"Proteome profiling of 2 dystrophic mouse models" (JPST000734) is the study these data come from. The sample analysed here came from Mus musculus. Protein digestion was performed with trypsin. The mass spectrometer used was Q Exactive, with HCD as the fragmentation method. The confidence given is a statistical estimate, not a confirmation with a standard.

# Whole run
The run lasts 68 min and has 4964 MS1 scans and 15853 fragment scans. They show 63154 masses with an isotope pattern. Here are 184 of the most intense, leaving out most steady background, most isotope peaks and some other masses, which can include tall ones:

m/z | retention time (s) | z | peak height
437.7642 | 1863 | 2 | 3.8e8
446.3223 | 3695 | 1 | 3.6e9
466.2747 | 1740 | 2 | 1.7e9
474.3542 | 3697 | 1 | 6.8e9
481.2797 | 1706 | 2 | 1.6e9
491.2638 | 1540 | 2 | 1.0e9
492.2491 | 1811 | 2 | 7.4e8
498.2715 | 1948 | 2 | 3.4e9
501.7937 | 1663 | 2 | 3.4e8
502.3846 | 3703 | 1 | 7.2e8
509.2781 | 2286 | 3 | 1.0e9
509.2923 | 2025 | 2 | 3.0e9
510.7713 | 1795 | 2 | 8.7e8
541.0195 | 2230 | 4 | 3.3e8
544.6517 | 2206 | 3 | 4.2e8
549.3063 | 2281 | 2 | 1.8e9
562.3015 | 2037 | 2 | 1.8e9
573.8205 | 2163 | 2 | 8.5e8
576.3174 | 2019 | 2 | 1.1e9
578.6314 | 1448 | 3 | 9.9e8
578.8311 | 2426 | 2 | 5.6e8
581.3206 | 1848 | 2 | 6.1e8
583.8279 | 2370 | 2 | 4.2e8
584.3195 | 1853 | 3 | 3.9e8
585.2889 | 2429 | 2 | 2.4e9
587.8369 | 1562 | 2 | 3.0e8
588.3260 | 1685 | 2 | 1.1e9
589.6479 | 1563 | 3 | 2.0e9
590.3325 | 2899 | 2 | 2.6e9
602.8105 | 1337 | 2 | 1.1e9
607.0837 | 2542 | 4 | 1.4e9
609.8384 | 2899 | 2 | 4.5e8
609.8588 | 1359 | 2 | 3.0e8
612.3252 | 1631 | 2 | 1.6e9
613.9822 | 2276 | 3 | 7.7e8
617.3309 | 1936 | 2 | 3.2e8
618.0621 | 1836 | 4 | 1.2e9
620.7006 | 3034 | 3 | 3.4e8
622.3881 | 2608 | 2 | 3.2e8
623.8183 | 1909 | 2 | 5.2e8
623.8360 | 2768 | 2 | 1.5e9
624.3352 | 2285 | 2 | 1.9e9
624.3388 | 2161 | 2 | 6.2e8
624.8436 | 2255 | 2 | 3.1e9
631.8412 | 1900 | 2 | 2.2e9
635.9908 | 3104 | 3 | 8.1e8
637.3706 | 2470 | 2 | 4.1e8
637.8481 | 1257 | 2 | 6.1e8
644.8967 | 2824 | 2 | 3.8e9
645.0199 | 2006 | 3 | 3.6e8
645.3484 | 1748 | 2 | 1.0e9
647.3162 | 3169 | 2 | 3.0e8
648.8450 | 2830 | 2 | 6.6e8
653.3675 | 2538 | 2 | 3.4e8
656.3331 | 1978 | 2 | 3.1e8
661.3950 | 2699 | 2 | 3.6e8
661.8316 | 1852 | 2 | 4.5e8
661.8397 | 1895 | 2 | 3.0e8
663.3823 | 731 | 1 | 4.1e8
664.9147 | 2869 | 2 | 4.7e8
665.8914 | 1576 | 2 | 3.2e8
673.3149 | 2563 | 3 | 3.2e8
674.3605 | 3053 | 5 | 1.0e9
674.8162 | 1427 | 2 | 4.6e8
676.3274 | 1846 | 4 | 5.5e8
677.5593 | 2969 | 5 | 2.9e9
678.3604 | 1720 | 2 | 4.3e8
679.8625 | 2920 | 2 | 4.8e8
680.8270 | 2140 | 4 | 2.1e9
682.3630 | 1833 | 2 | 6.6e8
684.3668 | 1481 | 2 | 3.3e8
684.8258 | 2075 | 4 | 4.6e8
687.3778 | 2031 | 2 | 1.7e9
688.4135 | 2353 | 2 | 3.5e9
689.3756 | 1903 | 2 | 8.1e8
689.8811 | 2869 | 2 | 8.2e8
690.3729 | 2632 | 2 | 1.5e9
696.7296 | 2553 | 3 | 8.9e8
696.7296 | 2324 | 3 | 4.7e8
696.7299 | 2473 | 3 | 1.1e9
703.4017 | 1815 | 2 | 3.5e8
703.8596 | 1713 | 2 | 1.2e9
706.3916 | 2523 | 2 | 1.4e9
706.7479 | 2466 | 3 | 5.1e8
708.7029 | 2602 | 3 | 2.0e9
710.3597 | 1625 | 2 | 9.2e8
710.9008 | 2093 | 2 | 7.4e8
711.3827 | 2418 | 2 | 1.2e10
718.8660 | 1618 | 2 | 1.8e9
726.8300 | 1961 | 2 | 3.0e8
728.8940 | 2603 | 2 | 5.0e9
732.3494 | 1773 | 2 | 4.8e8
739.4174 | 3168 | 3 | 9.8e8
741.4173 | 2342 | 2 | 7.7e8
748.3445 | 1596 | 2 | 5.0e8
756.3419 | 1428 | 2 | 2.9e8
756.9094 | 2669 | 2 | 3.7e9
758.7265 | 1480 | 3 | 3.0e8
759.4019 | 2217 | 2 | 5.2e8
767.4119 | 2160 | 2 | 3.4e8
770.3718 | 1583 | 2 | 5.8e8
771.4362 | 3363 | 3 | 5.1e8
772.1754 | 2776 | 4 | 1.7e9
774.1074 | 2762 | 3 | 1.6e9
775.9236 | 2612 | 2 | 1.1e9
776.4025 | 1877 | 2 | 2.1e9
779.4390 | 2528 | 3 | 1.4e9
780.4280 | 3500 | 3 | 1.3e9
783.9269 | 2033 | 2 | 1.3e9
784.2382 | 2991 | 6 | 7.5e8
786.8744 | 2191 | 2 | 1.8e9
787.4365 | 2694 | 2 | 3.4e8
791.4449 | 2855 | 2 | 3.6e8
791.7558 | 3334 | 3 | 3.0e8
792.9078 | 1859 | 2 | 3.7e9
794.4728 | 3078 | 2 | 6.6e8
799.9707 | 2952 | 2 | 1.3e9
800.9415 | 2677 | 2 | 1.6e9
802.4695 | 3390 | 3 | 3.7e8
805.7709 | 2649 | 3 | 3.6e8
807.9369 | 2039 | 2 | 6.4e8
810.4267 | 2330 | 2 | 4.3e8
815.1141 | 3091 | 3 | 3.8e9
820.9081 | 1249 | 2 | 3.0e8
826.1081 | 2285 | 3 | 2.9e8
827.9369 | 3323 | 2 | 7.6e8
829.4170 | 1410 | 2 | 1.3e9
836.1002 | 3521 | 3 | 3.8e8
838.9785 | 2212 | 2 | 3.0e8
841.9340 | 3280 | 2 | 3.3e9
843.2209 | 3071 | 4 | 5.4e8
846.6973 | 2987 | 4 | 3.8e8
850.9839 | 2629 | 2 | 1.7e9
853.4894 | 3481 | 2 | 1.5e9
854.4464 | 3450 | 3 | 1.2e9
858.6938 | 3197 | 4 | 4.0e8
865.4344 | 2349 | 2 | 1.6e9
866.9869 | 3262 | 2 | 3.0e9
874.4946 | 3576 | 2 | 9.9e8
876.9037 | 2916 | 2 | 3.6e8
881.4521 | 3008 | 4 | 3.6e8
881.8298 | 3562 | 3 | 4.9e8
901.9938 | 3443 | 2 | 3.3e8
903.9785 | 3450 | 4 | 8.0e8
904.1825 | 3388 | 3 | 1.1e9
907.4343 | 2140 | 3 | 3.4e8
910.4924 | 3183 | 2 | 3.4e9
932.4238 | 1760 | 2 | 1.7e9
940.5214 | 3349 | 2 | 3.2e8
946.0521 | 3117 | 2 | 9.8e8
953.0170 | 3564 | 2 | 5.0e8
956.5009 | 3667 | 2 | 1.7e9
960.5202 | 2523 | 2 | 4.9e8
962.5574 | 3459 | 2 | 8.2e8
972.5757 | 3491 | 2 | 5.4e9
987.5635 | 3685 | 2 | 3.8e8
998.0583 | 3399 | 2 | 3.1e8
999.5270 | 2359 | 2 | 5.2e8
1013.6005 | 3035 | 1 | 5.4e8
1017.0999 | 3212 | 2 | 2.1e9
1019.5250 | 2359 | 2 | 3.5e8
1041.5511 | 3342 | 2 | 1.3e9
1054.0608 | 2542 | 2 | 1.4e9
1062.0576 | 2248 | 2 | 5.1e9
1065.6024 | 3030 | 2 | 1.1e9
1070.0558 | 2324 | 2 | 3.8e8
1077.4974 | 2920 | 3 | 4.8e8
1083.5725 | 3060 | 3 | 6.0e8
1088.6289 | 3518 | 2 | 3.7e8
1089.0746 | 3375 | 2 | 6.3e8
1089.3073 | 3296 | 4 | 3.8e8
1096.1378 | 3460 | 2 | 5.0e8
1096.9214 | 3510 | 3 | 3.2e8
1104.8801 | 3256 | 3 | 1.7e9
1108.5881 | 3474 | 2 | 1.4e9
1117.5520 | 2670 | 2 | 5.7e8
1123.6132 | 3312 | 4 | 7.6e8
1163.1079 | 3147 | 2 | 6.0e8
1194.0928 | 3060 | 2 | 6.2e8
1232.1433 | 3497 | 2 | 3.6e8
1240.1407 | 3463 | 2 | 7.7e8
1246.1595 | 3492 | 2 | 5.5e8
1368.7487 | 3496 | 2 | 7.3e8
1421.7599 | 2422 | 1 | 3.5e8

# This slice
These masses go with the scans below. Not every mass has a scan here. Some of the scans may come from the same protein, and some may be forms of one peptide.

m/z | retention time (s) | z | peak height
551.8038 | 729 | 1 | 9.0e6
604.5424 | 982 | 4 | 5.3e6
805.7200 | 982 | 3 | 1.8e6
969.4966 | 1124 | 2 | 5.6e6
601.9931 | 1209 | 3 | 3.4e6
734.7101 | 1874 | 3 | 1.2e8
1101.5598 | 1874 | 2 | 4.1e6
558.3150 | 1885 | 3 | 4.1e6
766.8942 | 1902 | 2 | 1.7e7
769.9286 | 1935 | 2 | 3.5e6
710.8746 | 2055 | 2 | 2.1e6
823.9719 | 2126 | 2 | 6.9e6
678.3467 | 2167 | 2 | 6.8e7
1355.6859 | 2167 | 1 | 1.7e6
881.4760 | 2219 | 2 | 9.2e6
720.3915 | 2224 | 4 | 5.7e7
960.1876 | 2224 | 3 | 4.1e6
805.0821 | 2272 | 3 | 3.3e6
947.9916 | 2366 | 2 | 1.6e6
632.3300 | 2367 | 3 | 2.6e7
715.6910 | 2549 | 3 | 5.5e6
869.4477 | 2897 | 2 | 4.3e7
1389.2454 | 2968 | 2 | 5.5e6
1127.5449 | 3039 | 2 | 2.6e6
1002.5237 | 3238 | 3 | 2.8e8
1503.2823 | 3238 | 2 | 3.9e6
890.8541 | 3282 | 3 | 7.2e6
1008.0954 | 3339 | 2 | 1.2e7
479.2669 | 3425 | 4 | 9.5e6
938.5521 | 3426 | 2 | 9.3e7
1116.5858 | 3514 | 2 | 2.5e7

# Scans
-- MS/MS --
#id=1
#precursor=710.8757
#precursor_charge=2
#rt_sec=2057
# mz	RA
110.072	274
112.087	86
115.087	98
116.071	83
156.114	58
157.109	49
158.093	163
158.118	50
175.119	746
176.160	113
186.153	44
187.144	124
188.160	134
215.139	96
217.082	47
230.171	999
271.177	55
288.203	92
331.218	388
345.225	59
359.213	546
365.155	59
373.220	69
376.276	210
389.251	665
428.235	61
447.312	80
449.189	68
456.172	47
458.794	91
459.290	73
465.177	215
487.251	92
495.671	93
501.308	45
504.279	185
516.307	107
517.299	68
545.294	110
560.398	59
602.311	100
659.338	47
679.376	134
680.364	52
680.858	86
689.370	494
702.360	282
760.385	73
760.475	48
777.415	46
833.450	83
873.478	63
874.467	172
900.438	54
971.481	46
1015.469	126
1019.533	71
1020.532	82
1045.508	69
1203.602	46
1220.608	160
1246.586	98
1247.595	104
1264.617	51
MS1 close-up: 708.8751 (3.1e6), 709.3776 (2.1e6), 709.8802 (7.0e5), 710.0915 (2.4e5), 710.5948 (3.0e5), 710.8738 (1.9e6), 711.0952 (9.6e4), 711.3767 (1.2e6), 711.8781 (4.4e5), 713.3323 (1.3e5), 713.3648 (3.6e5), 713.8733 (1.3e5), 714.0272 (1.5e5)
Sequence: [TMT6plex]-EWGTGRDTLR isolated at M+1
Certainty: 90%
From: Sarcoplasmic/endoplasmic reticulum calcium ATPase 1 (Atp2a1, Q8R429)
Fragment annotation: {"y1+": 175.119, "y2+": 288.203, "y3+": 389.251, "y4+": 504.279, "b1+": 359.213, "b2+": 545.294, "b3+": 602.311, "b5+": 760.385, "y1-H2O+": 157.109, "y1-NH3+": 158.093, "y2-NH3+": 271.177, "y4-NH3+": 487.251, "a1+": 331.218, "a2+": 517.299, "R-NH3 immonium": 112.087, "intact tag": 230.171}

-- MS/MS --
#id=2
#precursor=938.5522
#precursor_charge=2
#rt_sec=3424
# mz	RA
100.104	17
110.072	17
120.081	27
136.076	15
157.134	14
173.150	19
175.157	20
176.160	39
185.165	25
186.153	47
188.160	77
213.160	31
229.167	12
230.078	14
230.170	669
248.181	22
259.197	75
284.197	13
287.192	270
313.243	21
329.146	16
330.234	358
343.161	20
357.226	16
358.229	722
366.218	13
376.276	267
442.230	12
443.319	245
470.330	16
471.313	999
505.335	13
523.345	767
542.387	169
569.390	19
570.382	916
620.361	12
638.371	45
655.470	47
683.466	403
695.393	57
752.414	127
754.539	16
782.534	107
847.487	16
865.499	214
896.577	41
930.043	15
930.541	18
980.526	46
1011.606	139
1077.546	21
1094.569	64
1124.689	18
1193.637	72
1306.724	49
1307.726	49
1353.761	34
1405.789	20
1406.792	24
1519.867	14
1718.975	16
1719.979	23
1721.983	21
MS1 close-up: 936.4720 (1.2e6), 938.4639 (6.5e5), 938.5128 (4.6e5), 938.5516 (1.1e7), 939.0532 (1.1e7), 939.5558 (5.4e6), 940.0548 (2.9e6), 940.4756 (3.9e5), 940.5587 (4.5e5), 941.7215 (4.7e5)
Sequence: [TMT6plex]-GALVIVNDLGGDFK[TMT6plex]
Certainty: 99%
From: Peroxisomal multifunctional enzyme type 2 (Hsd17b4, P51660)
Fragment annotation: {"y1+": 376.276, "y2+": 523.345, "y3+": 638.371, "y4+": 695.393, "y5+": 752.414, "y6+": 865.499, "y7+": 980.526, "y8+": 1094.569, "y9+": 1193.637, "y10+": 1306.724, "y11+": 1405.789, "b1+": 287.192, "b2+": 358.229, "b3+": 471.313, "b4+": 570.382, "b5+": 683.466, "b6+": 782.534, "b7+": 896.577, "b8+": 1011.606, "b9+": 1124.689, "b12+": 1353.761, "y2-H2O+": 505.335, "y3-H2O+": 620.361, "y6-H2O+": 847.487, "y8-NH3+": 1077.546, "a1+": 259.197, "a2+": 330.234, "a3+": 443.319, "a4+": 542.387, "a5+": 655.470, "a6+": 754.539, "prec-NH3++": 930.043, "int(LV-CO)": 185.165, "int(LV)": 213.160, "int(ND)": 230.078, "int(ALV)": 284.197, "int(VND)": 329.146, "int(NDL)": 343.161, "int(IVND)": 442.230, "F immonium": 120.081, "intact tag": 230.170, "prec-NH3++ isotope": 930.541, "y10+ isotope": 1307.726, "y11+ isotope": 1406.792}

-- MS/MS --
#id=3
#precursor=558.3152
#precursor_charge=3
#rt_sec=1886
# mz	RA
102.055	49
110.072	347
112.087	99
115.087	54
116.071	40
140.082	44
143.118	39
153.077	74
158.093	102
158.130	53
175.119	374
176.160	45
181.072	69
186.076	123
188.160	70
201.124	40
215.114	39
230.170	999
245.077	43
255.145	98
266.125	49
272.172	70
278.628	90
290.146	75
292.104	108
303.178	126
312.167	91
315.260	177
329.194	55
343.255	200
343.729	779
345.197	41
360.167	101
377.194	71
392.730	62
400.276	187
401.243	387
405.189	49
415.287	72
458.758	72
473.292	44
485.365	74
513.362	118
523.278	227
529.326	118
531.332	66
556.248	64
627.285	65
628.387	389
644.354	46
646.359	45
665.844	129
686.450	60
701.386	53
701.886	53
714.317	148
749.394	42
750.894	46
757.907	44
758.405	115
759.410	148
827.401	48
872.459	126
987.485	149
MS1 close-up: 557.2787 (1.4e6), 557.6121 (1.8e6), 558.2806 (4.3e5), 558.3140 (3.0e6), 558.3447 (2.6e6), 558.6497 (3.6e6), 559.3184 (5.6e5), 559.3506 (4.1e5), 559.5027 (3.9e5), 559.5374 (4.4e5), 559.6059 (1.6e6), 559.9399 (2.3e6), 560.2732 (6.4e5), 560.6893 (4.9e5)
Sequence: [TMT6plex]-IGIDEDDK[TMT6plex]GPR
Certainty: 99%
From: Bromodomain-containing protein 2 (Brd2, Q7JJ13)
Fragment annotation: {"y1+": 175.119, "y2+": 272.172, "y3+": 329.194, "y4+": 686.450, "y4++": 343.729, "y5++": 401.243, "y6++": 458.758, "y7++": 523.278, "y10++": 665.844, "b1+": 343.255, "b2+": 400.276, "b3+": 513.362, "b4+": 628.387, "b6+": 872.459, "b7+": 987.485, "b9++": 701.386, "y1-NH3+": 158.093, "y2-NH3+": 255.145, "y3-NH3+": 312.167, "y5-NH3++": 392.730, "a1+": 315.260, "a3+": 485.365, "int(DE)": 245.077, "int(K[TMT6plex]G)": 415.287, "int(DK[TMT6plex])": 473.292, "E immonium": 102.055, "R-NH3 immonium": 112.087, "intact tag": 230.170, "b9++ isotope": 701.886}

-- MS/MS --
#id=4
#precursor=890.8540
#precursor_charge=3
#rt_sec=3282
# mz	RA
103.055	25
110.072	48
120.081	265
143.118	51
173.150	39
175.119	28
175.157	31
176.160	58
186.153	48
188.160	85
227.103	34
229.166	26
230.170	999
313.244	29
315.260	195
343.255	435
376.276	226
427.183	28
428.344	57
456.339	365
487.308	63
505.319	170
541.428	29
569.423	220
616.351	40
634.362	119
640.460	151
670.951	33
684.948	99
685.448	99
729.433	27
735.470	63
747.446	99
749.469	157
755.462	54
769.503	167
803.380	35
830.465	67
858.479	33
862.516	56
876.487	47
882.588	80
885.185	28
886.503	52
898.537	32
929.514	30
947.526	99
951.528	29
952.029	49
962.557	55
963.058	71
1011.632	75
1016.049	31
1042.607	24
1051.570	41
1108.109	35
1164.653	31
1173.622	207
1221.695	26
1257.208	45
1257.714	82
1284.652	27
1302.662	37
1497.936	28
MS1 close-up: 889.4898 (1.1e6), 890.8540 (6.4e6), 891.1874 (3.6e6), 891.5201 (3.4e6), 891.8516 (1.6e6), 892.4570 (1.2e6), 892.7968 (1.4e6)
Sequence: [TMT6plex]-LLLAELEK[TMT6plex]EPEAEIEEK[TMT6plex]
Certainty: 99%
From: Inositol hexakisphosphate and diphosphoinositol-pentakisphosphate kinase 1 (Ppip5k1, A2ARP1)
Fragment annotation: {"y1+": 376.276, "y2+": 505.319, "y3+": 634.362, "y4+": 747.446, "y5+": 876.487, "y6+": 947.526, "y8+": 1173.622, "y9+": 1302.662, "y10++": 830.465, "y12++": 951.528, "y13++": 1016.049, "y14++": 1051.570, "y15++": 1108.109, "y16++": 1164.653, "b1+": 343.255, "b2+": 456.339, "b3+": 569.423, "b4+": 640.460, "b5+": 769.503, "b6+": 882.588, "b7+": 1011.632, "b8++": 684.948, "b9+": 1497.936, "b9++": 749.469, "b11++": 862.516, "b13++": 962.557, "y2-H2O+": 487.308, "y3-H2O+": 616.351, "y4-H2O+": 729.433, "y5-H2O+": 858.479, "y6-H2O+": 929.514, "y9-H2O+": 1284.652, "a1+": 315.260, "a2+": 428.344, "a3+": 541.428, "prec-NH3+++": 885.185, "int(EP)": 227.103, "int(EPEA)": 427.183, "intact tag": 230.170, "b8++ isotope": 685.448, "y12++ isotope": 952.029, "b13++ isotope": 963.058}

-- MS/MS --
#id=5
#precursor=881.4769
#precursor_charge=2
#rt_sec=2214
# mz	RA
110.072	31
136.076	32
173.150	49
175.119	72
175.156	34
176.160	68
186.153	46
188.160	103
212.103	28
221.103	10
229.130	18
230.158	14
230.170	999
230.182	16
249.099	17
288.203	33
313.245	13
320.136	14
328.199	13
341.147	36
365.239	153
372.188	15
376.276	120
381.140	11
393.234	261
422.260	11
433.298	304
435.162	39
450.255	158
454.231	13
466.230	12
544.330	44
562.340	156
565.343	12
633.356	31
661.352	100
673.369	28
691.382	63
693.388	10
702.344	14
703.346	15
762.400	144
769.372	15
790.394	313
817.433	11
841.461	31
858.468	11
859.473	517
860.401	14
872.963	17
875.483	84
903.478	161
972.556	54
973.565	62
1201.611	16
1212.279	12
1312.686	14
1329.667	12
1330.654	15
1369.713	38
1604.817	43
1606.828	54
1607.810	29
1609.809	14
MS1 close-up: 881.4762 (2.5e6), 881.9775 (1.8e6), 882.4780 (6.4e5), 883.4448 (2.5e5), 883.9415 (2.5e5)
Sequence: [TMT6plex]-YGPNELPAEEGK[TMT6plex]
Certainty: 99%
From: Sarcoplasmic/endoplasmic reticulum calcium ATPase 1 (Atp2a1, Q8R429)
Fragment annotation: {"y1+": 376.276, "y2+": 433.298, "y3+": 562.340, "y4+": 691.382, "y6+": 859.473, "y7+": 972.556, "y10+": 1312.686, "y11+": 1369.713, "b1+": 393.234, "b2+": 450.255, "b4+": 661.352, "b5+": 790.394, "b6+": 903.478, "y3-H2O+": 544.330, "y4-H2O+": 673.369, "y6-H2O+": 841.461, "a1+": 365.239, "a2+": 422.260, "a4+": 633.356, "a5+": 762.400, "a6+": 875.483, "prec-NH3++": 872.963, "int(PN)": 212.103, "int(PNE)": 341.147, "int(PNEL)": 454.231, "Y immonium": 136.076, "intact tag": 230.170, "y7+ isotope": 973.565}

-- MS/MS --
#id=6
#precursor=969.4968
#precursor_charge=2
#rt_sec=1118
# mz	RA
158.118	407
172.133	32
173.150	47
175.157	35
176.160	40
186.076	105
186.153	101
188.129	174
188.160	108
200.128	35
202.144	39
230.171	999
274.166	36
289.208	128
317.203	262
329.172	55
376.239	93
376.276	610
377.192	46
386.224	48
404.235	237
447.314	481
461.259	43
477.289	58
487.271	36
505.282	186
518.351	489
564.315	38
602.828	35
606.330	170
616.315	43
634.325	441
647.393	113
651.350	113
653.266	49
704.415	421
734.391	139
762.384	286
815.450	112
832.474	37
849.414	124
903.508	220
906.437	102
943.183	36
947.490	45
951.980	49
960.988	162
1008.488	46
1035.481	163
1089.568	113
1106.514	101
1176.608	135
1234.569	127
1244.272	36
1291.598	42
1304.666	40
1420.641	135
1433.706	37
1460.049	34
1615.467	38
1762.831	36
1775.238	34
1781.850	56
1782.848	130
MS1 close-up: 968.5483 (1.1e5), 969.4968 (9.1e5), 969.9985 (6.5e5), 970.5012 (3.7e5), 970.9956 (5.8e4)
Sequence: [TMT6plex]-SSTEQSGEAQGEAAK[TMT6plex]
Certainty: 99%
From: cAMP-dependent protein kinase inhibitor alpha (Pkia, P63248)
Fragment annotation: {"y1+": 376.276, "y2+": 447.314, "y3+": 518.351, "y4+": 647.393, "y5+": 704.415, "y6+": 832.474, "y7+": 903.508, "y9+": 1089.568, "y10+": 1176.608, "y11+": 1304.666, "y12+": 1433.706, "b1+": 317.203, "b2+": 404.235, "b3+": 505.282, "b4+": 634.325, "b5+": 762.384, "b6+": 849.414, "b7+": 906.437, "b8+": 1035.481, "b9+": 1106.514, "b10+": 1234.569, "b11+": 1291.598, "b12+": 1420.641, "y6-NH3+": 815.450, "b2-H2O+": 386.224, "b3-H2O+": 487.271, "b4-H2O+": 616.315, "a1+": 289.208, "a2+": 376.239, "a3+": 477.289, "a4+": 606.330, "a5+": 734.391, "prec-NH3++": 960.988, "intact tag": 230.171}

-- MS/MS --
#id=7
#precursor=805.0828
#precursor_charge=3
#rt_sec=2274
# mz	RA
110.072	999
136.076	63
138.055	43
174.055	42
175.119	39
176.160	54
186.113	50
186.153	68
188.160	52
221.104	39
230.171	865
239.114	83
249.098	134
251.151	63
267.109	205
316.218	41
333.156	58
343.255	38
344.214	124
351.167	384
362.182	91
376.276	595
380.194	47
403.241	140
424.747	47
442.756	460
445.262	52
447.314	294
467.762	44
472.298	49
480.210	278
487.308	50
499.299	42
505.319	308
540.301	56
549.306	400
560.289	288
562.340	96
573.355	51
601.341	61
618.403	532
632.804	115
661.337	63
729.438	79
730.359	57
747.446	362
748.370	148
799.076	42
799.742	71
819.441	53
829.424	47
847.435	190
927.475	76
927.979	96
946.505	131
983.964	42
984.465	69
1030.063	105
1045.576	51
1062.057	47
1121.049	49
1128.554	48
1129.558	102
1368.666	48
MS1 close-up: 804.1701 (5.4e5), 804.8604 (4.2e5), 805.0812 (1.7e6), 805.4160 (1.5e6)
Sequence: [TMT6plex]-NTDTSVVVSW[Dioxidation]EESRDAK[TMT6plex]
Certainty: 85%
Could also be: other - 15%
From: Myomesin-1 (Myom1, Q62234)
Fragment annotation: {"y1+": 376.276, "y2+": 447.314, "y3+": 562.340, "y5++": 403.241, "y6++": 467.762, "y9+": 1368.666, "y14++": 927.475, "b1+": 344.214, "b2+": 445.262, "b3+": 560.289, "b4+": 661.337, "b5+": 748.370, "b6+": 847.435, "b7+": 946.505, "b8+": 1045.576, "b15++": 983.964, "y8-NH3++": 632.804, "b5-H2O+": 730.359, "b6-H2O+": 829.424, "a1+": 316.218, "a6+": 819.441, "prec-H2O+++": 799.076, "intact tag": 230.171, "y14++ isotope": 927.979, "b15++ isotope": 984.465}

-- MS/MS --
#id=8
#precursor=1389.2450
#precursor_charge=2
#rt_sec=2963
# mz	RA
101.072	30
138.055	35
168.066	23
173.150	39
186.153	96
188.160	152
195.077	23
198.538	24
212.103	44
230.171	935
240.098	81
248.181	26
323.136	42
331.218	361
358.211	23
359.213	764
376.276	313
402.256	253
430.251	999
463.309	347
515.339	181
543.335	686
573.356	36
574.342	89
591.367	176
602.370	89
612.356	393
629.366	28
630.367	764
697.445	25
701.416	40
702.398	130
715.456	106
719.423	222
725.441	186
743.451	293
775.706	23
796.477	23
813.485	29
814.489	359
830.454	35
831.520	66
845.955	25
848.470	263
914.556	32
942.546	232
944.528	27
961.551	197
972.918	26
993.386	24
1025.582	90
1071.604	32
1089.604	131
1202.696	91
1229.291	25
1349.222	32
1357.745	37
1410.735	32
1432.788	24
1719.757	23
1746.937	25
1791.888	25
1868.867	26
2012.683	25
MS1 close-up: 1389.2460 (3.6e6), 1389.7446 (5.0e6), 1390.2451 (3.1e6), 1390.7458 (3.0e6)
Sequence: [TMT6plex]-EALSLAQM[Oxidation]QEQTLQLEQQSK[TMT6plex]
Certainty: 98%
From: ATPase family AAA domain-containing protein 3A (Atad3a, Q925I1)
Fragment annotation: {"y1+": 376.276, "y2+": 463.309, "y3+": 591.367, "y4+": 719.423, "y5+": 848.470, "y6+": 961.551, "y7+": 1089.604, "y8+": 1202.696, "b1+": 359.213, "b2+": 430.251, "b3+": 543.335, "b4+": 630.367, "b5+": 743.451, "b6+": 814.489, "b7+": 942.546, "y3-H2O+": 573.356, "y3-NH3+": 574.342, "y4-H2O+": 701.416, "y4-NH3+": 702.398, "y5-H2O+": 830.454, "y6-NH3+": 944.528, "y7-H2O+": 1071.604, "b4-H2O+": 612.356, "b5-H2O+": 725.441, "b6-H2O+": 796.477, "b8-CH4SO+": 1025.582, "b11-CH4SO+": 1410.735, "a1+": 331.218, "a2+": 402.256, "a3+": 515.339, "a4+": 602.370, "a5+": 715.456, "a7+": 914.556, "Q immonium": 101.072, "intact tag": 230.171}

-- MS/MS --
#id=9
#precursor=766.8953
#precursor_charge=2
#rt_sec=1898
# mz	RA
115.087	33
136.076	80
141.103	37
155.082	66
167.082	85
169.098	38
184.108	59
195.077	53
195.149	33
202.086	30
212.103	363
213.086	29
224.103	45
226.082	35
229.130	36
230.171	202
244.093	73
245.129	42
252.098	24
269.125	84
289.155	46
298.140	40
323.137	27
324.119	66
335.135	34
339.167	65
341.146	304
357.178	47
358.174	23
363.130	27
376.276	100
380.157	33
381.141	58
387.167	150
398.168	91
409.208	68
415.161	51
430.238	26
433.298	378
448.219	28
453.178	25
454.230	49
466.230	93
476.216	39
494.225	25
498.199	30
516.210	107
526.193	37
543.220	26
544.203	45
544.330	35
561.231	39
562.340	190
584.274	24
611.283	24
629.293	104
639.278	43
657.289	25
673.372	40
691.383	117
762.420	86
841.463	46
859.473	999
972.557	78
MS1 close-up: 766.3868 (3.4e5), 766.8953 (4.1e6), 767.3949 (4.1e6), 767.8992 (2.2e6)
Compared with scan 5, this peptide measures about 229.16 Da lighter. Shared peaks include scan 5's y1+, y2+, y3+, y4+, y6+ and y7+. Moved by the same mass: scan 5's b5+ to 561.231.
Sequence: YGPNELPAEEGK[TMT6plex]
Certainty: 99%
From: Sarcoplasmic/endoplasmic reticulum calcium ATPase 1 (Atp2a1, Q8R429)
Fragment annotation: {"y1+": 376.276, "y2+": 433.298, "y3+": 562.340, "y4+": 691.383, "y5+": 762.420, "y6+": 859.473, "y6++": 430.238, "y7+": 972.557, "b5+": 561.231, "y3-H2O+": 544.330, "y4-H2O+": 673.372, "y6-H2O+": 841.463, "b4-NH3+": 415.161, "b5-H2O+": 543.220, "b5-NH3+": 544.203, "b6-NH3+": 657.289, "int(PA-CO)": 141.103, "int(GP)": 155.082, "int(PA)": 169.098, "int(PN-CO)": 184.108, "int(PN)": 212.103, "int(NE-H2O)": 226.082, "int(NE)": 244.093, "int(GPN)": 269.125, "int(PAE)": 298.140, "int(PNE-H2O)": 323.137, "int(NEL-H2O)": 339.167, "int(PNE)": 341.146, "int(NEL)": 357.178, "int(GPNE)": 398.168, "int(PNEL)": 454.230, "Y immonium": 136.076, "intact tag": 230.171}

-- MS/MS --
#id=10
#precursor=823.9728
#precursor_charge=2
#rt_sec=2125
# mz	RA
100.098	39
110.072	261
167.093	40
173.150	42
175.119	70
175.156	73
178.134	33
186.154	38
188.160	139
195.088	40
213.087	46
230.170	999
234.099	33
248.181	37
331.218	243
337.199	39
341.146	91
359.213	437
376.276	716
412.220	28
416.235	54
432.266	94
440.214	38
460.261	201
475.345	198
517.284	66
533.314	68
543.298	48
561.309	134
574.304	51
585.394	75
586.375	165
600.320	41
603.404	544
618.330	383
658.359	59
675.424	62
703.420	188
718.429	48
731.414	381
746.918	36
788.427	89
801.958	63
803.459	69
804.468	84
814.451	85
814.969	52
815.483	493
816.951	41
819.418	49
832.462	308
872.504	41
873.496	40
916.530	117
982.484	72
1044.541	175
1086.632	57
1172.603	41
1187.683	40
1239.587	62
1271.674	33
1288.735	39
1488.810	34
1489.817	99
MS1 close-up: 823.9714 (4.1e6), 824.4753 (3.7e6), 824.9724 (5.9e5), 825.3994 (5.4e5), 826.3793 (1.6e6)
Sequence: [TMT6plex]-ETTGLTPDQVK[TMT6plex]
Certainty: 99%
From: Sarcoplasmic/endoplasmic reticulum calcium ATPase 1 (Atp2a1, Q8R429)
Fragment annotation: {"y1+": 376.276, "y2+": 475.345, "y3+": 603.404, "y4+": 718.429, "y5+": 815.483, "y6+": 916.530, "y8+": 1086.632, "y9+": 1187.683, "y10+": 1288.735, "b1+": 359.213, "b2+": 460.261, "b3+": 561.309, "b4+": 618.330, "b5+": 731.414, "b6+": 832.462, "b8+": 1044.541, "b9+": 1172.603, "b10+": 1271.674, "y3-H2O+": 585.394, "y3-NH3+": 586.375, "b3-H2O+": 543.298, "b4-H2O+": 600.320, "b6-H2O+": 814.451, "a1+": 331.218, "a2+": 432.266, "a3+": 533.314, "a5+": 703.420, "a6+": 804.468, "prec-H2O++": 814.969, "int(PD)": 213.087, "int(PDQ)": 341.146, "int(PDQV)": 440.214, "intact tag": 230.170}

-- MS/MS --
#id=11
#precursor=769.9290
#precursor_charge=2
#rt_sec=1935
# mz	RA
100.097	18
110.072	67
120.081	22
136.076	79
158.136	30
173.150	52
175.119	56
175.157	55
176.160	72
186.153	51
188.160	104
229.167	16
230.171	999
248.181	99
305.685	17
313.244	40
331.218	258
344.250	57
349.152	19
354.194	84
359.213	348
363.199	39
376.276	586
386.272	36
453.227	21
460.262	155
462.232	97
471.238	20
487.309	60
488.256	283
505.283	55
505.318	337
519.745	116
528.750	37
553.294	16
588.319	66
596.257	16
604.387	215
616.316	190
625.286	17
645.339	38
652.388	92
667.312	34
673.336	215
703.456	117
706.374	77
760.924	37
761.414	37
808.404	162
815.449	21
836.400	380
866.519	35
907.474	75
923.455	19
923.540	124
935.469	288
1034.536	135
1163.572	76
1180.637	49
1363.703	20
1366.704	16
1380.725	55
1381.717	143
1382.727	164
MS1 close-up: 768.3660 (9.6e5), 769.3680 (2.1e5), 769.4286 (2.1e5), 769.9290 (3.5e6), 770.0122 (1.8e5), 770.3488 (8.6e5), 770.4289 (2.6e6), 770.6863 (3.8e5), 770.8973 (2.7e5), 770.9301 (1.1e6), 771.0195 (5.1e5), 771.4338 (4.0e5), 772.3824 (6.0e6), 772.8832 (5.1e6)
Sequence: [TMT6plex]-EEQGYVVEK[TMT6plex]
Certainty: 99%
From: GRIP and coiled-coil domain-containing protein 2 (Gcc2, Q8CHG3)
Fragment annotation: {"y1+": 376.276, "y2+": 505.318, "y3+": 604.387, "y4+": 703.456, "y5+": 866.519, "y6+": 923.540, "y8+": 1180.637, "b1+": 359.213, "b2+": 488.256, "b3+": 616.316, "b4+": 673.336, "b5+": 836.400, "b6+": 935.469, "b7+": 1034.536, "b8+": 1163.572, "y2-H2O+": 487.309, "a1+": 331.218, "a2+": 460.262, "a3+": 588.319, "a4+": 645.339, "a5+": 808.404, "a6+": 907.474, "prec-H2O++": 760.924, "prec-NH3++": 761.414, "int(QGY)": 349.152, "Y immonium": 136.076, "intact tag": 230.171}

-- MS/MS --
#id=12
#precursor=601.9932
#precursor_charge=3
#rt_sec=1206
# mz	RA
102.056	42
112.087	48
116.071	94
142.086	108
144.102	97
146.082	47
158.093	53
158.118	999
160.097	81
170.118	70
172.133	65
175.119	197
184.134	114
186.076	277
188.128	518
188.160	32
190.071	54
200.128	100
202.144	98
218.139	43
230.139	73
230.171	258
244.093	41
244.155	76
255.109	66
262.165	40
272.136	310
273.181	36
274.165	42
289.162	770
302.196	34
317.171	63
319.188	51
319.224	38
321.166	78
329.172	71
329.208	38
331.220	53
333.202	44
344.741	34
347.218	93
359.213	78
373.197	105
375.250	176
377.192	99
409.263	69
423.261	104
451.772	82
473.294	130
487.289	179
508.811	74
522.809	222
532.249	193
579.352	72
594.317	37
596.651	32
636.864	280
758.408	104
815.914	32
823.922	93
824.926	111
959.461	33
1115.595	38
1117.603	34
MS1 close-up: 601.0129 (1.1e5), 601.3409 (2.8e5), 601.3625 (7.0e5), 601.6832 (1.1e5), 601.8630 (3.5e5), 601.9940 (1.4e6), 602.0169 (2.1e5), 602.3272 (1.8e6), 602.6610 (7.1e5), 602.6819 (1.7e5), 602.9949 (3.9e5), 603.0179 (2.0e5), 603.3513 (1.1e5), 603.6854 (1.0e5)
Sequence: [TMT6plex]-EK[TMT6plex]EGAALDQDNR
Certainty: 99%
From: Microtubule-associated protein 1A (Map1a, Q9QYR6)
Fragment annotation: {"y1+": 175.119, "y2+": 289.162, "y4+": 532.249, "y9+": 959.461, "b1+": 359.213, "b3++": 423.261, "b4++": 451.772, "b5++": 487.289, "b6++": 522.809, "b7++": 579.352, "b8++": 636.864, "b10++": 758.408, "y1-NH3+": 158.093, "y2-NH3+": 272.136, "a1+": 331.220, "E immonium": 102.056, "R-NH3 immonium": 112.087, "intact tag": 230.171}

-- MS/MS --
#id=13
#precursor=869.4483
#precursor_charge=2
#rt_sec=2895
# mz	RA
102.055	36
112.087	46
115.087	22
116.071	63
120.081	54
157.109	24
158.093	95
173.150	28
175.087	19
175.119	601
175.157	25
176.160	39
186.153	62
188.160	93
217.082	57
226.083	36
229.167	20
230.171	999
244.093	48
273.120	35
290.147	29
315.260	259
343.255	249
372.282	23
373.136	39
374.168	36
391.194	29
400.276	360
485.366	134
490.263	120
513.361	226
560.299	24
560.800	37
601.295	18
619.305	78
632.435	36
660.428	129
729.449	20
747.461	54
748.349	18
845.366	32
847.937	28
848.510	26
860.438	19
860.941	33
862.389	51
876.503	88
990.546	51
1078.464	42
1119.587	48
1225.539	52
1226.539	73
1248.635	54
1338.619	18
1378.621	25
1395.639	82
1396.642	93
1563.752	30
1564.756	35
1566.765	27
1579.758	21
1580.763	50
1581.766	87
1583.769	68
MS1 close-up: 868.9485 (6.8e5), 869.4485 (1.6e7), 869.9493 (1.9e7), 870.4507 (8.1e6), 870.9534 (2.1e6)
Sequence: [TMT6plex]-IGIFSENEEVTDR
Certainty: 99%
From: Sarcoplasmic/endoplasmic reticulum calcium ATPase 1 (Atp2a1, Q8R429)
Fragment annotation: {"y1+": 175.119, "y2+": 290.147, "y3+": 391.194, "y4+": 490.263, "y5+": 619.305, "y6+": 748.349, "y7+": 862.389, "y9+": 1078.464, "y10+": 1225.539, "y11+": 1338.619, "y12+": 1395.639, "b1+": 343.255, "b2+": 400.276, "b3+": 513.361, "b4+": 660.428, "b5+": 747.461, "b6+": 876.503, "b7+": 990.546, "b8+": 1119.587, "b9+": 1248.635, "y1-H2O+": 157.109, "y1-NH3+": 158.093, "y2-NH3+": 273.120, "y3-NH3+": 374.168, "y5-H2O+": 601.295, "y7-NH3+": 845.366, "y12-NH3+": 1378.621, "b5-H2O+": 729.449, "a1+": 315.260, "a2+": 372.282, "a3+": 485.366, "a4+": 632.435, "a6+": 848.510, "prec-H2O++": 860.438, "prec-NH3++": 860.941, "int(SE)": 217.082, "int(EN-H2O)": 226.083, "int(EN)": 244.093, "int(ENE)": 373.136, "E immonium": 102.055, "R-NH3 immonium": 112.087, "F immonium": 120.081, "intact tag": 230.171, "y10+ isotope": 1226.539, "y12+ isotope": 1396.642}

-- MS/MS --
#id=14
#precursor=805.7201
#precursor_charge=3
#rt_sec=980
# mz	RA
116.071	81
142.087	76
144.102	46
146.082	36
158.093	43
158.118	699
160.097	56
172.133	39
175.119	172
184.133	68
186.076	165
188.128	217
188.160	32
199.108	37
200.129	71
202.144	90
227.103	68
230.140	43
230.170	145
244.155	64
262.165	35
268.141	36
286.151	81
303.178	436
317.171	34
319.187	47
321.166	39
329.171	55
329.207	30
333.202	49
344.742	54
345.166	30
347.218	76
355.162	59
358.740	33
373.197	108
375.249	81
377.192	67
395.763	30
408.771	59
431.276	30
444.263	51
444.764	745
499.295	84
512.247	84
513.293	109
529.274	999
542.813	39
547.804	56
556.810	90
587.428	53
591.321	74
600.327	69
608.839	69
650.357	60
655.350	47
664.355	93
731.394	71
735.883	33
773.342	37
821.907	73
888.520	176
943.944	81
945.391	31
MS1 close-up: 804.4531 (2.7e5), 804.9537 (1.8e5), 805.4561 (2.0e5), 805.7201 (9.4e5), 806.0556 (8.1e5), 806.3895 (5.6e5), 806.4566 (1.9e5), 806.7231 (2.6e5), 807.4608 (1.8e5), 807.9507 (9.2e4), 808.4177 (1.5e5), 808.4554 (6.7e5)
Sequence: [TMT6plex]-K[TMT6plex]EGDHSSQE[Methyl]GDEDPEQR
Certainty: 90%
From: Histidine rich calcium binding protein (Hrc, G5E8J6)
Fragment annotation: {"y1+": 175.119, "y2+": 303.178, "y4+": 529.274, "y6+": 773.342, "y8+": 945.391, "b1+": 587.428, "b2++": 358.740, "b4+": 888.520, "b4++": 444.764, "b5++": 513.293, "b6++": 556.810, "b7++": 600.327, "b8++": 664.355, "b9++": 735.883, "b11++": 821.907, "b13++": 943.944, "y1-NH3+": 158.093, "y2-NH3+": 286.151, "y4-NH3+": 512.247, "b6-H2O++": 547.804, "b7-H2O++": 591.321, "b8-H2O++": 655.350, "int(PE-CO)": 199.108, "int(PE)": 227.103, "int(PEQ)": 355.162, "intact tag": 230.170}

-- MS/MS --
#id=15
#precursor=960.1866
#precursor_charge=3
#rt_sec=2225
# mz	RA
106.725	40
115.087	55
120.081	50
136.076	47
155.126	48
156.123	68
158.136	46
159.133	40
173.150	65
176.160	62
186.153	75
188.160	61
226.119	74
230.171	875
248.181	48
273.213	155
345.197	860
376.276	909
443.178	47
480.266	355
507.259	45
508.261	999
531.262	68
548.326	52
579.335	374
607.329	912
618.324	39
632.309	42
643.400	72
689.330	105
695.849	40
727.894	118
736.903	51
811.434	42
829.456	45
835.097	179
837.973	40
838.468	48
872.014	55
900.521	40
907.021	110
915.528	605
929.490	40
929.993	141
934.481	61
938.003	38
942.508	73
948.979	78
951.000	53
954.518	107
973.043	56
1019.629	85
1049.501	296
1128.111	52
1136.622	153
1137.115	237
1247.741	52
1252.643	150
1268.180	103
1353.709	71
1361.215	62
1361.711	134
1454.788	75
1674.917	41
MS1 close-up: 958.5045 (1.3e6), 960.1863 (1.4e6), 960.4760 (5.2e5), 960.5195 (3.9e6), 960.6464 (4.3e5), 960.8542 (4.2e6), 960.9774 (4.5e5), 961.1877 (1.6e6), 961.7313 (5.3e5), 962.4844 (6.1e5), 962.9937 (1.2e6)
Sequence: [TMT6plex]-DYVPTEDSPRLEVENK[TMT6plex]GDK[TMT6plex]
Certainty: 99%
From: Myomesin-1 (Myom1, Q62234)
Fragment annotation: {"y1+": 376.276, "y3+": 548.326, "y5+": 1019.629, "y7+": 1247.741, "y11++": 872.014, "y12++": 915.528, "y13++": 973.043, "y16++": 1136.622, "b1+": 345.197, "b2+": 508.261, "b3+": 607.329, "b6+": 934.481, "b7+": 1049.501, "y12-NH3++": 907.021, "y16-NH3++": 1128.111, "a2+": 480.266, "a3+": 579.335, "prec-NH3+++": 954.518, "int(PTED)": 443.178, "Y immonium": 136.076, "intact tag": 230.171, "y16++ isotope": 1137.115}

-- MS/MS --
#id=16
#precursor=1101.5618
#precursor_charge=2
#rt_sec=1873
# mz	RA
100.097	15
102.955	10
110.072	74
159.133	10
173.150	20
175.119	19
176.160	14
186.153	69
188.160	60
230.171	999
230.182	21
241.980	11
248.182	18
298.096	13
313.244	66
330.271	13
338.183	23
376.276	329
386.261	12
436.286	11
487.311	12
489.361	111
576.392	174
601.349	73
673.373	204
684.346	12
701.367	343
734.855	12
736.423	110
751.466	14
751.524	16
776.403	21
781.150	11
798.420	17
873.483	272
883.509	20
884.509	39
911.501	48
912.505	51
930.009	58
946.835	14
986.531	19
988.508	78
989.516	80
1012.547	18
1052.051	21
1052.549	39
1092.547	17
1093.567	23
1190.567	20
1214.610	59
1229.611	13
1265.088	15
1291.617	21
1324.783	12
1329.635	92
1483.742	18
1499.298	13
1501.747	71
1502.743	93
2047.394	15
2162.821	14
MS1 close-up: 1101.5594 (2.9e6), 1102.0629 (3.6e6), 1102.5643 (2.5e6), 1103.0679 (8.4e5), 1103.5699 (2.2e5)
Sequence: [TMT6plex]-NEK[Succinyl]PLTSDDHC[Carbamidomethyl]SLK[TMT6plex]
Certainty: 90%
From: Myomesin-1 (Myom1, Q62234)
Fragment annotation: {"y1+": 376.276, "y2+": 489.361, "y3+": 576.392, "y4+": 736.423, "y5+": 873.483, "y6+": 988.508, "y8+": 1190.567, "y9+": 1291.617, "y11+": 1501.747, "b3+": 701.367, "b4+": 798.420, "b5+": 911.501, "b6+": 1012.547, "b8+": 1214.610, "b9+": 1329.635, "y11-H2O+": 1483.742, "b3-NH3+": 684.346, "a3+": 673.373, "a5+": 883.509, "prec-H2O++": 1092.547, "int(HC[Carbamidomethyl])": 298.096, "H immonium": 110.072, "intact tag": 230.171, "b5+ isotope": 912.505, "y6+ isotope": 989.516, "y11+ isotope": 1502.743}

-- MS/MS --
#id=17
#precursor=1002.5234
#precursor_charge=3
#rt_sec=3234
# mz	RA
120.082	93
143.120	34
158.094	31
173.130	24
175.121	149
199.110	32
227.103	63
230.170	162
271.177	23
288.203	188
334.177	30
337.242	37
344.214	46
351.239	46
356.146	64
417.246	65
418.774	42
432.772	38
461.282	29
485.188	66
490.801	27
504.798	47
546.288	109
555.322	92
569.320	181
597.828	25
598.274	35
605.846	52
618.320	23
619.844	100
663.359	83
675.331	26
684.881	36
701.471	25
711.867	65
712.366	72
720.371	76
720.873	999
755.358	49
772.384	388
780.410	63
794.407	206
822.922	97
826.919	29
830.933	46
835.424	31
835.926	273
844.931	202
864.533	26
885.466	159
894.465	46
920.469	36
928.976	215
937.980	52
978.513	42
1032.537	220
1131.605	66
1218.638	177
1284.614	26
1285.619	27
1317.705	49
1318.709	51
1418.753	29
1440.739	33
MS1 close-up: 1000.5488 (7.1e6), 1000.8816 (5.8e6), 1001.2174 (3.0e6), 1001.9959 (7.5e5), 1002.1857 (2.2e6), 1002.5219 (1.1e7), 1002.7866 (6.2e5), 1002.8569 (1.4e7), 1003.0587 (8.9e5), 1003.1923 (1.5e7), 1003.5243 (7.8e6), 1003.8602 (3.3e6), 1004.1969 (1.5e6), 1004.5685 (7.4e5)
Sequence: [TMT6plex]-NK[TMT6plex]YGSETSDFTVSVFIPEEELR
Certainty: 99%
From: Myomesin-1 (Myom1, Q62234)
Fragment annotation: {"y1+": 175.121, "y2+": 288.203, "y3+": 417.246, "y4+": 546.288, "y5+": 675.331, "y6+": 772.384, "y7+": 885.466, "y8+": 1032.537, "y9+": 1131.605, "y10+": 1218.638, "y11+": 1317.705, "y12+": 1418.753, "b1+": 344.214, "b2+": 701.471, "b2++": 351.239, "b3+": 864.533, "b3++": 432.772, "b4++": 461.282, "b5++": 504.798, "b6++": 569.320, "b7++": 619.844, "b8++": 663.359, "b9+": 1440.739, "b9++": 720.873, "b10++": 794.407, "b11++": 844.931, "b12++": 894.465, "b13++": 937.980, "y1-NH3+": 158.094, "y2-NH3+": 271.177, "y6-NH3+": 755.358, "b9-H2O++": 711.867, "b9-NH3++": 712.366, "b11-H2O++": 835.926, "b13-H2O++": 928.976, "b14-H2O++": 978.513, "int(PE-CO)": 199.110, "int(PE)": 227.103, "int(SVF)": 334.177, "int(PEE)": 356.146, "int(PEEE)": 485.188, "int(PEEEL)": 598.274, "F immonium": 120.082, "intact tag": 230.170, "y11+ isotope": 1318.709}

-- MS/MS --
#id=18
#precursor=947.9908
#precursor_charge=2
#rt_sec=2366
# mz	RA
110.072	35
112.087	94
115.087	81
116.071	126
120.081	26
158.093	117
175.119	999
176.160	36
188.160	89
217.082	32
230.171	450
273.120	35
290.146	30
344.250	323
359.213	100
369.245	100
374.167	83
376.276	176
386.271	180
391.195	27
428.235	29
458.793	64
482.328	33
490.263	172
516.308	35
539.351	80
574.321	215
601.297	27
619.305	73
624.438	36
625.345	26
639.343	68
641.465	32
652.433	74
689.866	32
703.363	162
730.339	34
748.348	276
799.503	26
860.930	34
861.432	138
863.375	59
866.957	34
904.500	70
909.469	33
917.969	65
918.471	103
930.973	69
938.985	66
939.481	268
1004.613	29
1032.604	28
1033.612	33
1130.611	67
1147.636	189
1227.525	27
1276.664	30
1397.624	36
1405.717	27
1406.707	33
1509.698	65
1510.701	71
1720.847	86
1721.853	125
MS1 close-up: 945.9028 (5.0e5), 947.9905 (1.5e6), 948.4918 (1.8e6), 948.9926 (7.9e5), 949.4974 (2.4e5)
Compared with scan 13, this peptide measures about 157.09 Da heavier. Recurring here: that scan's y1+, y2+, y3+, y4+, y5+ and y6+. Shifted by that mass: scan 13's b7+ to 1147.636 (b8+ here), b8+ to 1276.664 (b9+ here), b9+ to 1405.717 (b10+ here).
Sequence: [TMT6plex]-RIGIFSEN[Deamidated]EEVTDR
Certainty: 99%
From: Sarcoplasmic/endoplasmic reticulum calcium ATPase 1 (Atp2a1, Q8R429)
Fragment annotation: {"y1+": 175.119, "y2+": 290.146, "y3+": 391.195, "y4+": 490.263, "y5+": 619.305, "y6+": 748.348, "y7+": 863.375, "y13+": 1509.698, "b1+": 386.271, "b7+": 1032.604, "b8+": 1147.636, "b8++": 574.321, "b9+": 1276.664, "b10+": 1405.717, "b10++": 703.363, "b13+": 1720.847, "b13++": 860.930, "y1-NH3+": 158.093, "y2-NH3+": 273.120, "y3-NH3+": 374.167, "y5-H2O+": 601.297, "y6-H2O+": 730.339, "b2-NH3+": 482.328, "b3-NH3+": 539.351, "b4-NH3+": 652.433, "b5-NH3+": 799.503, "b8-NH3+": 1130.611, "a7+": 1004.613, "prec-H2O++": 938.985, "prec-NH3++": 939.481, "int(SE)": 217.082, "R-NH3 immonium": 112.087, "F immonium": 120.081, "intact tag": 230.171, "b7+ isotope": 1033.612, "y13+ isotope": 1510.701, "b13+ isotope": 1721.853}

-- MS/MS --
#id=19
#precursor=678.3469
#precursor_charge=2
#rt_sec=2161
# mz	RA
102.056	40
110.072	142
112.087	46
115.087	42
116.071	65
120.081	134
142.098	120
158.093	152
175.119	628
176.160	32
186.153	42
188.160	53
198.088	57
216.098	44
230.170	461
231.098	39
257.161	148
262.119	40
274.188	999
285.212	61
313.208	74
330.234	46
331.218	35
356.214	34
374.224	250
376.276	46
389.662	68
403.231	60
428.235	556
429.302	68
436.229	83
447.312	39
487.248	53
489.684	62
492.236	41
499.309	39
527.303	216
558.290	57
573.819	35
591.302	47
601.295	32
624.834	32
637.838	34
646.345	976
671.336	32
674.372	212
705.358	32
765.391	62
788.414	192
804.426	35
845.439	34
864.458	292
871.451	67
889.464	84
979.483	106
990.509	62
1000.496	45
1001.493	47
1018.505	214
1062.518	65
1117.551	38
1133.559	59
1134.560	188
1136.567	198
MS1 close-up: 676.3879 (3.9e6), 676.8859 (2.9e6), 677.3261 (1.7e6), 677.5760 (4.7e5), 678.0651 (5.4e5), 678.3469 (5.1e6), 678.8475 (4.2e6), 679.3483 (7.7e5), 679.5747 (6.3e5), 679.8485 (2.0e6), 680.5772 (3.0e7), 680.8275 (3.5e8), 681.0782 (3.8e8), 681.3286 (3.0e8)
Sequence: [TMT6plex]-M[Oxidation]N[Deamidated]VFNTEVR
Certainty: 99%
From: Sarcoplasmic/endoplasmic reticulum calcium ATPase 1 (Atp2a1, Q8R429)
Fragment annotation: {"y1+": 175.119, "y2+": 274.188, "y3+": 403.231, "y6+": 765.391, "y7+": 864.458, "y8+": 979.483, "b2+": 492.236, "b3+": 591.302, "y1-NH3+": 158.093, "y2-NH3+": 257.161, "y4-NH3+": 487.248, "y5-NH3+": 601.295, "b2-CH4SO+": 428.235, "b3-CH4SO+": 527.303, "b4-CH4SO+": 674.372, "b5-CH4SO+": 788.414, "b6-CH4SO+": 889.464, "b7-CH4SO+": 1018.505, "prec-CH4SO++": 646.345, "E immonium": 102.056, "R-NH3 immonium": 112.087, "F immonium": 120.081, "intact tag": 230.170}

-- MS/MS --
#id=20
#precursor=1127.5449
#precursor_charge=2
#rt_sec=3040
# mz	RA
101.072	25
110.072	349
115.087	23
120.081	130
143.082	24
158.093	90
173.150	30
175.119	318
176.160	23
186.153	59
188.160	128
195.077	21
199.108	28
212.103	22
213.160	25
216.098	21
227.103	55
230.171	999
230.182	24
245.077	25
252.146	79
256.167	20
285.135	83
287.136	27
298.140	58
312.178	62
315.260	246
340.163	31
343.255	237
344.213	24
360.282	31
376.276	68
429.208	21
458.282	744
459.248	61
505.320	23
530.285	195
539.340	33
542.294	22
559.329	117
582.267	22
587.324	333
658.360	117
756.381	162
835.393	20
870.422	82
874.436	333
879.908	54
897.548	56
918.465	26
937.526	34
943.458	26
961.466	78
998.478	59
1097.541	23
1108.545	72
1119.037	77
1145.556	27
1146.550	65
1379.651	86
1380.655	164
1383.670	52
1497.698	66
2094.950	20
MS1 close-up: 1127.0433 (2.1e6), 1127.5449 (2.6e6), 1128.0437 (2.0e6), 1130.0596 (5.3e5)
Sequence: [TMT6plex]-LDEATDSFFQNPEAFHR isolated at M+1
Certainty: 99%
From: DCN1-like protein 2 (Dcun1d2, Q8BZJ7)
Fragment annotation: {"y1+": 175.119, "y2+": 312.178, "y3+": 459.248, "y4+": 530.285, "y6+": 756.381, "y7+": 870.422, "y8+": 998.478, "y9+": 1145.556, "y11+": 1379.651, "b1+": 343.255, "b2+": 458.282, "b3+": 587.324, "b4+": 658.360, "b6+": 874.436, "b7+": 961.466, "b8+": 1108.545, "b10+": 1383.670, "b11+": 1497.698, "y1-NH3+": 158.093, "b7-H2O+": 943.458, "a1+": 315.260, "a3+": 559.329, "int(PE-CO)": 199.108, "int(NP)": 212.103, "int(PE)": 227.103, "int(DE)": 245.077, "int(FH)": 285.135, "int(PEA)": 298.140, "int(QNP)": 340.163, "int(PEAFH)": 582.267, "Q immonium": 101.072, "H immonium": 110.072, "F immonium": 120.081, "intact tag": 230.171, "y9+ isotope": 1146.550, "y11+ isotope": 1380.655}

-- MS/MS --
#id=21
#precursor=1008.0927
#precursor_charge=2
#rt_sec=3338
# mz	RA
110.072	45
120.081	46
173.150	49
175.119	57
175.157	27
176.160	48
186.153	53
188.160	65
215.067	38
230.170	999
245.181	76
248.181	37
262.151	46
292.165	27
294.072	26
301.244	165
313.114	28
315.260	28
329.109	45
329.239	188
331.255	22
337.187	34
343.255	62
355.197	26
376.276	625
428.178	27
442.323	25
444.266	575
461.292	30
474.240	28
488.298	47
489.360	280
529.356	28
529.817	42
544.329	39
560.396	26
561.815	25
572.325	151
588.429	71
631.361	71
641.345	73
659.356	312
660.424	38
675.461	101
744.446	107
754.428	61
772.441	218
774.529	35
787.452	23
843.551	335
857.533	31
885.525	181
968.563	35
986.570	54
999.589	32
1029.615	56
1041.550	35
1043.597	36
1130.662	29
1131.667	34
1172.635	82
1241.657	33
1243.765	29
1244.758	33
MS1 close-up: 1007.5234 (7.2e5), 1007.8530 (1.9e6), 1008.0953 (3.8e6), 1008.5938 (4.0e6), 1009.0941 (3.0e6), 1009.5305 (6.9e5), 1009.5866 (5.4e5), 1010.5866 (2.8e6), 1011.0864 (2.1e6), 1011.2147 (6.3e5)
Sequence: [TMT6plex]-VDQSILTGES[Dehydrated]VSVIK[TMT6plex]
Certainty: 90%
From: Sarcoplasmic/endoplasmic reticulum calcium ATPase 1 (Atp2a1, Q8R429) (or a close relative)
Fragment annotation: {"y1+": 376.276, "y2+": 489.360, "y3+": 588.429, "y4+": 675.461, "y5+": 774.529, "y6+": 843.551, "y8+": 1029.615, "y9+": 1130.662, "b1+": 329.239, "b2+": 444.266, "b3+": 572.325, "b4+": 659.356, "b5+": 772.441, "b6+": 885.525, "b7+": 986.570, "b8+": 1043.597, "b9+": 1172.635, "b10+": 1241.657, "b4-H2O+": 641.345, "b5-H2O+": 754.428, "b7-H2O+": 968.563, "a1+": 301.244, "a3+": 544.329, "a4+": 631.361, "a5+": 744.446, "a6+": 857.533, "prec-NH3++": 999.589, "int(S[Dehydrated]VSV)": 355.197, "intact tag": 230.170, "y9+ isotope": 1131.667}

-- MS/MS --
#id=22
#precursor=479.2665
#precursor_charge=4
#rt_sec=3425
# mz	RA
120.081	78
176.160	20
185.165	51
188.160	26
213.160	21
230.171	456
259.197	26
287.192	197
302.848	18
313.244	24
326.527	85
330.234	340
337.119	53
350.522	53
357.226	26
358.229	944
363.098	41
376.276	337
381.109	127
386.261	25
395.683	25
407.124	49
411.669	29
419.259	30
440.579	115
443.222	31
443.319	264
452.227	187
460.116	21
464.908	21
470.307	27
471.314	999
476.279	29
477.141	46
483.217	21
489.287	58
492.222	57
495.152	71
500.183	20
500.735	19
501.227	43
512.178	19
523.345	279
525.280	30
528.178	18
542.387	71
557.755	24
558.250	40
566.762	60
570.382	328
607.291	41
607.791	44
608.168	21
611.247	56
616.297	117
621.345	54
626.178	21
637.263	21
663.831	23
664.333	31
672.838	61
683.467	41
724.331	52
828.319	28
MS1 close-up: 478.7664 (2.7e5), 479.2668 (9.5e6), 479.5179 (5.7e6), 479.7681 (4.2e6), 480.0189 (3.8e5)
Sequence: unidentified

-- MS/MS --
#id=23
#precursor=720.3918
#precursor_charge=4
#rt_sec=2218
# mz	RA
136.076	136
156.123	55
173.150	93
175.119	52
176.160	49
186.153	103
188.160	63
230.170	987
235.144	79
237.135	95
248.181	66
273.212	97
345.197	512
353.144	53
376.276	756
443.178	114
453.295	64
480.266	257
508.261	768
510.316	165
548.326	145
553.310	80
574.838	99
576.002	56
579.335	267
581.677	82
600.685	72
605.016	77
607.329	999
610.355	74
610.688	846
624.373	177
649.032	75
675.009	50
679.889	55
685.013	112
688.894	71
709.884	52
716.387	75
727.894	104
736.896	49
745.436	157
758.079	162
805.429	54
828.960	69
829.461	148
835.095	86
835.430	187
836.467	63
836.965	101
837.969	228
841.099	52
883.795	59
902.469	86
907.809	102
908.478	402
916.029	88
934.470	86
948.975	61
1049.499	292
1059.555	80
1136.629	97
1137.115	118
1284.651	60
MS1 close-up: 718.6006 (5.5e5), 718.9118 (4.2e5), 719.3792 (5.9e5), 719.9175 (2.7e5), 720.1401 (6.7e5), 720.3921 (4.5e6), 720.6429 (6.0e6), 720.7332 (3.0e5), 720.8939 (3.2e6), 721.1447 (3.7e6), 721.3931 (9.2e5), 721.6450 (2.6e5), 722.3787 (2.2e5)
Same neutral mass as scan 15, at another charge and at about the same time. Shared peaks include scan 15's b1+, b2+, b3+, b6+, b7+, y1+ and y3+.
Sequence: [TMT6plex]-DYVPTEDSPRLEVENK[TMT6plex]GDK[TMT6plex]
Certainty: 99%
From: Myomesin-1 (Myom1, Q62234)
Fragment annotation: {"y1+": 376.276, "y3+": 548.326, "y4++": 453.295, "y5++": 510.316, "y6++": 574.838, "y7++": 624.373, "y8++": 688.894, "y9++": 745.436, "y11+++": 581.677, "y12+++": 610.688, "y13+++": 649.032, "y16+++": 758.079, "b1+": 345.197, "b2+": 508.261, "b3+": 607.329, "b5+": 805.429, "b6+": 934.470, "b7+": 1049.499, "b18+++": 835.095, "y8-H2O++": 679.889, "a2+": 480.266, "a3+": 579.335, "int(PTED)": 443.178, "Y immonium": 136.076, "intact tag": 230.170, "b18+++ isotope": 835.430}

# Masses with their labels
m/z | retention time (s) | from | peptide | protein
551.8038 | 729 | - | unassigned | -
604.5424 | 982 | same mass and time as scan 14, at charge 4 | [TMT6plex]-K[TMT6plex]EGDHSSQE[Methyl]GDEDPEQR | Hrc
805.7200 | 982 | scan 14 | [TMT6plex]-K[TMT6plex]EGDHSSQE[Methyl]GDEDPEQR | Hrc
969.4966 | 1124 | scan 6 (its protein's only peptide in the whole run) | [TMT6plex]-SSTEQSGEAQGEAAK[TMT6plex] | Pkia (rests on one peptide)
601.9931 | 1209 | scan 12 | [TMT6plex]-EK[TMT6plex]EGAALDQDNR | Map1a
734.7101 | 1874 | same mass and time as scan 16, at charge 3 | [TMT6plex]-NEK[Succinyl]PLTSDDHC[Carbamidomethyl]SLK[TMT6plex] | Myom1
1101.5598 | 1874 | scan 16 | [TMT6plex]-NEK[Succinyl]PLTSDDHC[Carbamidomethyl]SLK[TMT6plex] | Myom1
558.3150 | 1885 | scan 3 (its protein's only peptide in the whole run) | [TMT6plex]-IGIDEDDK[TMT6plex]GPR | Brd2 (rests on one peptide)
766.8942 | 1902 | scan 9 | YGPNELPAEEGK[TMT6plex] | Atp2a1
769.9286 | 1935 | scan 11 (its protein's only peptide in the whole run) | [TMT6plex]-EEQGYVVEK[TMT6plex] | Gcc2 (rests on one peptide)
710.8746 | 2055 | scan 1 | [TMT6plex]-EWGTGRDTLR isolated at M+1 | Atp2a1
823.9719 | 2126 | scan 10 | [TMT6plex]-ETTGLTPDQVK[TMT6plex] | Atp2a1
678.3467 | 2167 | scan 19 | [TMT6plex]-M[Oxidation]N[Deamidated]VFNTEVR | Atp2a1
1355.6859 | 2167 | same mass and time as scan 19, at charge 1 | [TMT6plex]-M[Oxidation]N[Deamidated]VFNTEVR | Atp2a1
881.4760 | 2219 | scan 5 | [TMT6plex]-YGPNELPAEEGK[TMT6plex] | Atp2a1
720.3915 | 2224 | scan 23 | [TMT6plex]-DYVPTEDSPRLEVENK[TMT6plex]GDK[TMT6plex] | Myom1
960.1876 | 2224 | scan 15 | [TMT6plex]-DYVPTEDSPRLEVENK[TMT6plex]GDK[TMT6plex] | Myom1
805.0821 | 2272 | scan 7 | [TMT6plex]-NTDTSVVVSW[Dioxidation]EESRDAK[TMT6plex] | Myom1
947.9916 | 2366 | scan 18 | [TMT6plex]-RIGIFSEN[Deamidated]EEVTDR | Atp2a1
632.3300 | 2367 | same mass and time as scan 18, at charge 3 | [TMT6plex]-RIGIFSEN[Deamidated]EEVTDR | Atp2a1
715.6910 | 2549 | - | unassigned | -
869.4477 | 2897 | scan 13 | [TMT6plex]-IGIFSENEEVTDR | Atp2a1
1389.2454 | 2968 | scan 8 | [TMT6plex]-EALSLAQM[Oxidation]QEQTLQLEQQSK[TMT6plex] | Atad3a
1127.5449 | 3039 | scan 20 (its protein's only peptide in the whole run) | [TMT6plex]-LDEATDSFFQNPEAFHR isolated at M+1 | Dcun1d2 (rests on one peptide)
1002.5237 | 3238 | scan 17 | [TMT6plex]-NK[TMT6plex]YGSETSDFTVSVFIPEEELR | Myom1
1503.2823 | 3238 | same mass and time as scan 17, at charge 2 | [TMT6plex]-NK[TMT6plex]YGSETSDFTVSVFIPEEELR | Myom1
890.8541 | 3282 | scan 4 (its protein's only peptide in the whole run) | [TMT6plex]-LLLAELEK[TMT6plex]EPEAEIEEK[TMT6plex] | Ppip5k1 (rests on one peptide)
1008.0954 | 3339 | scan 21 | [TMT6plex]-VDQSILTGES[Dehydrated]VSVIK[TMT6plex] | Atp2a1 (or a close relative)
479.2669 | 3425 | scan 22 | unassigned | -
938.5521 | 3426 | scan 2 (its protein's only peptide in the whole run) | [TMT6plex]-GALVIVNDLGGDFK[TMT6plex] | Hsd17b4 (rests on one peptide)
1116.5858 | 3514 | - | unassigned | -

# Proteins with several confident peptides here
- Scans 1, 5, 9, 10, 13, 18, 19 and 21: 7 peptides of Sarcoplasmic/endoplasmic reticulum calcium ATPase 1 (Atp2a1, Q8R429). These scans cover residues 20-30, 36-47, 175-189, 452-460, 551-560 and 638-651 of its 994 residues. 1 of the peptides could also come from a close relative.
- Scans 7, 15, 16, 17 and 23: 4 peptides of Myomesin-1 (Myom1, Q62234). These scans cover residues 730-746, 1156-1174, 1591-1604 and 1632-1653 of its 1667 residues.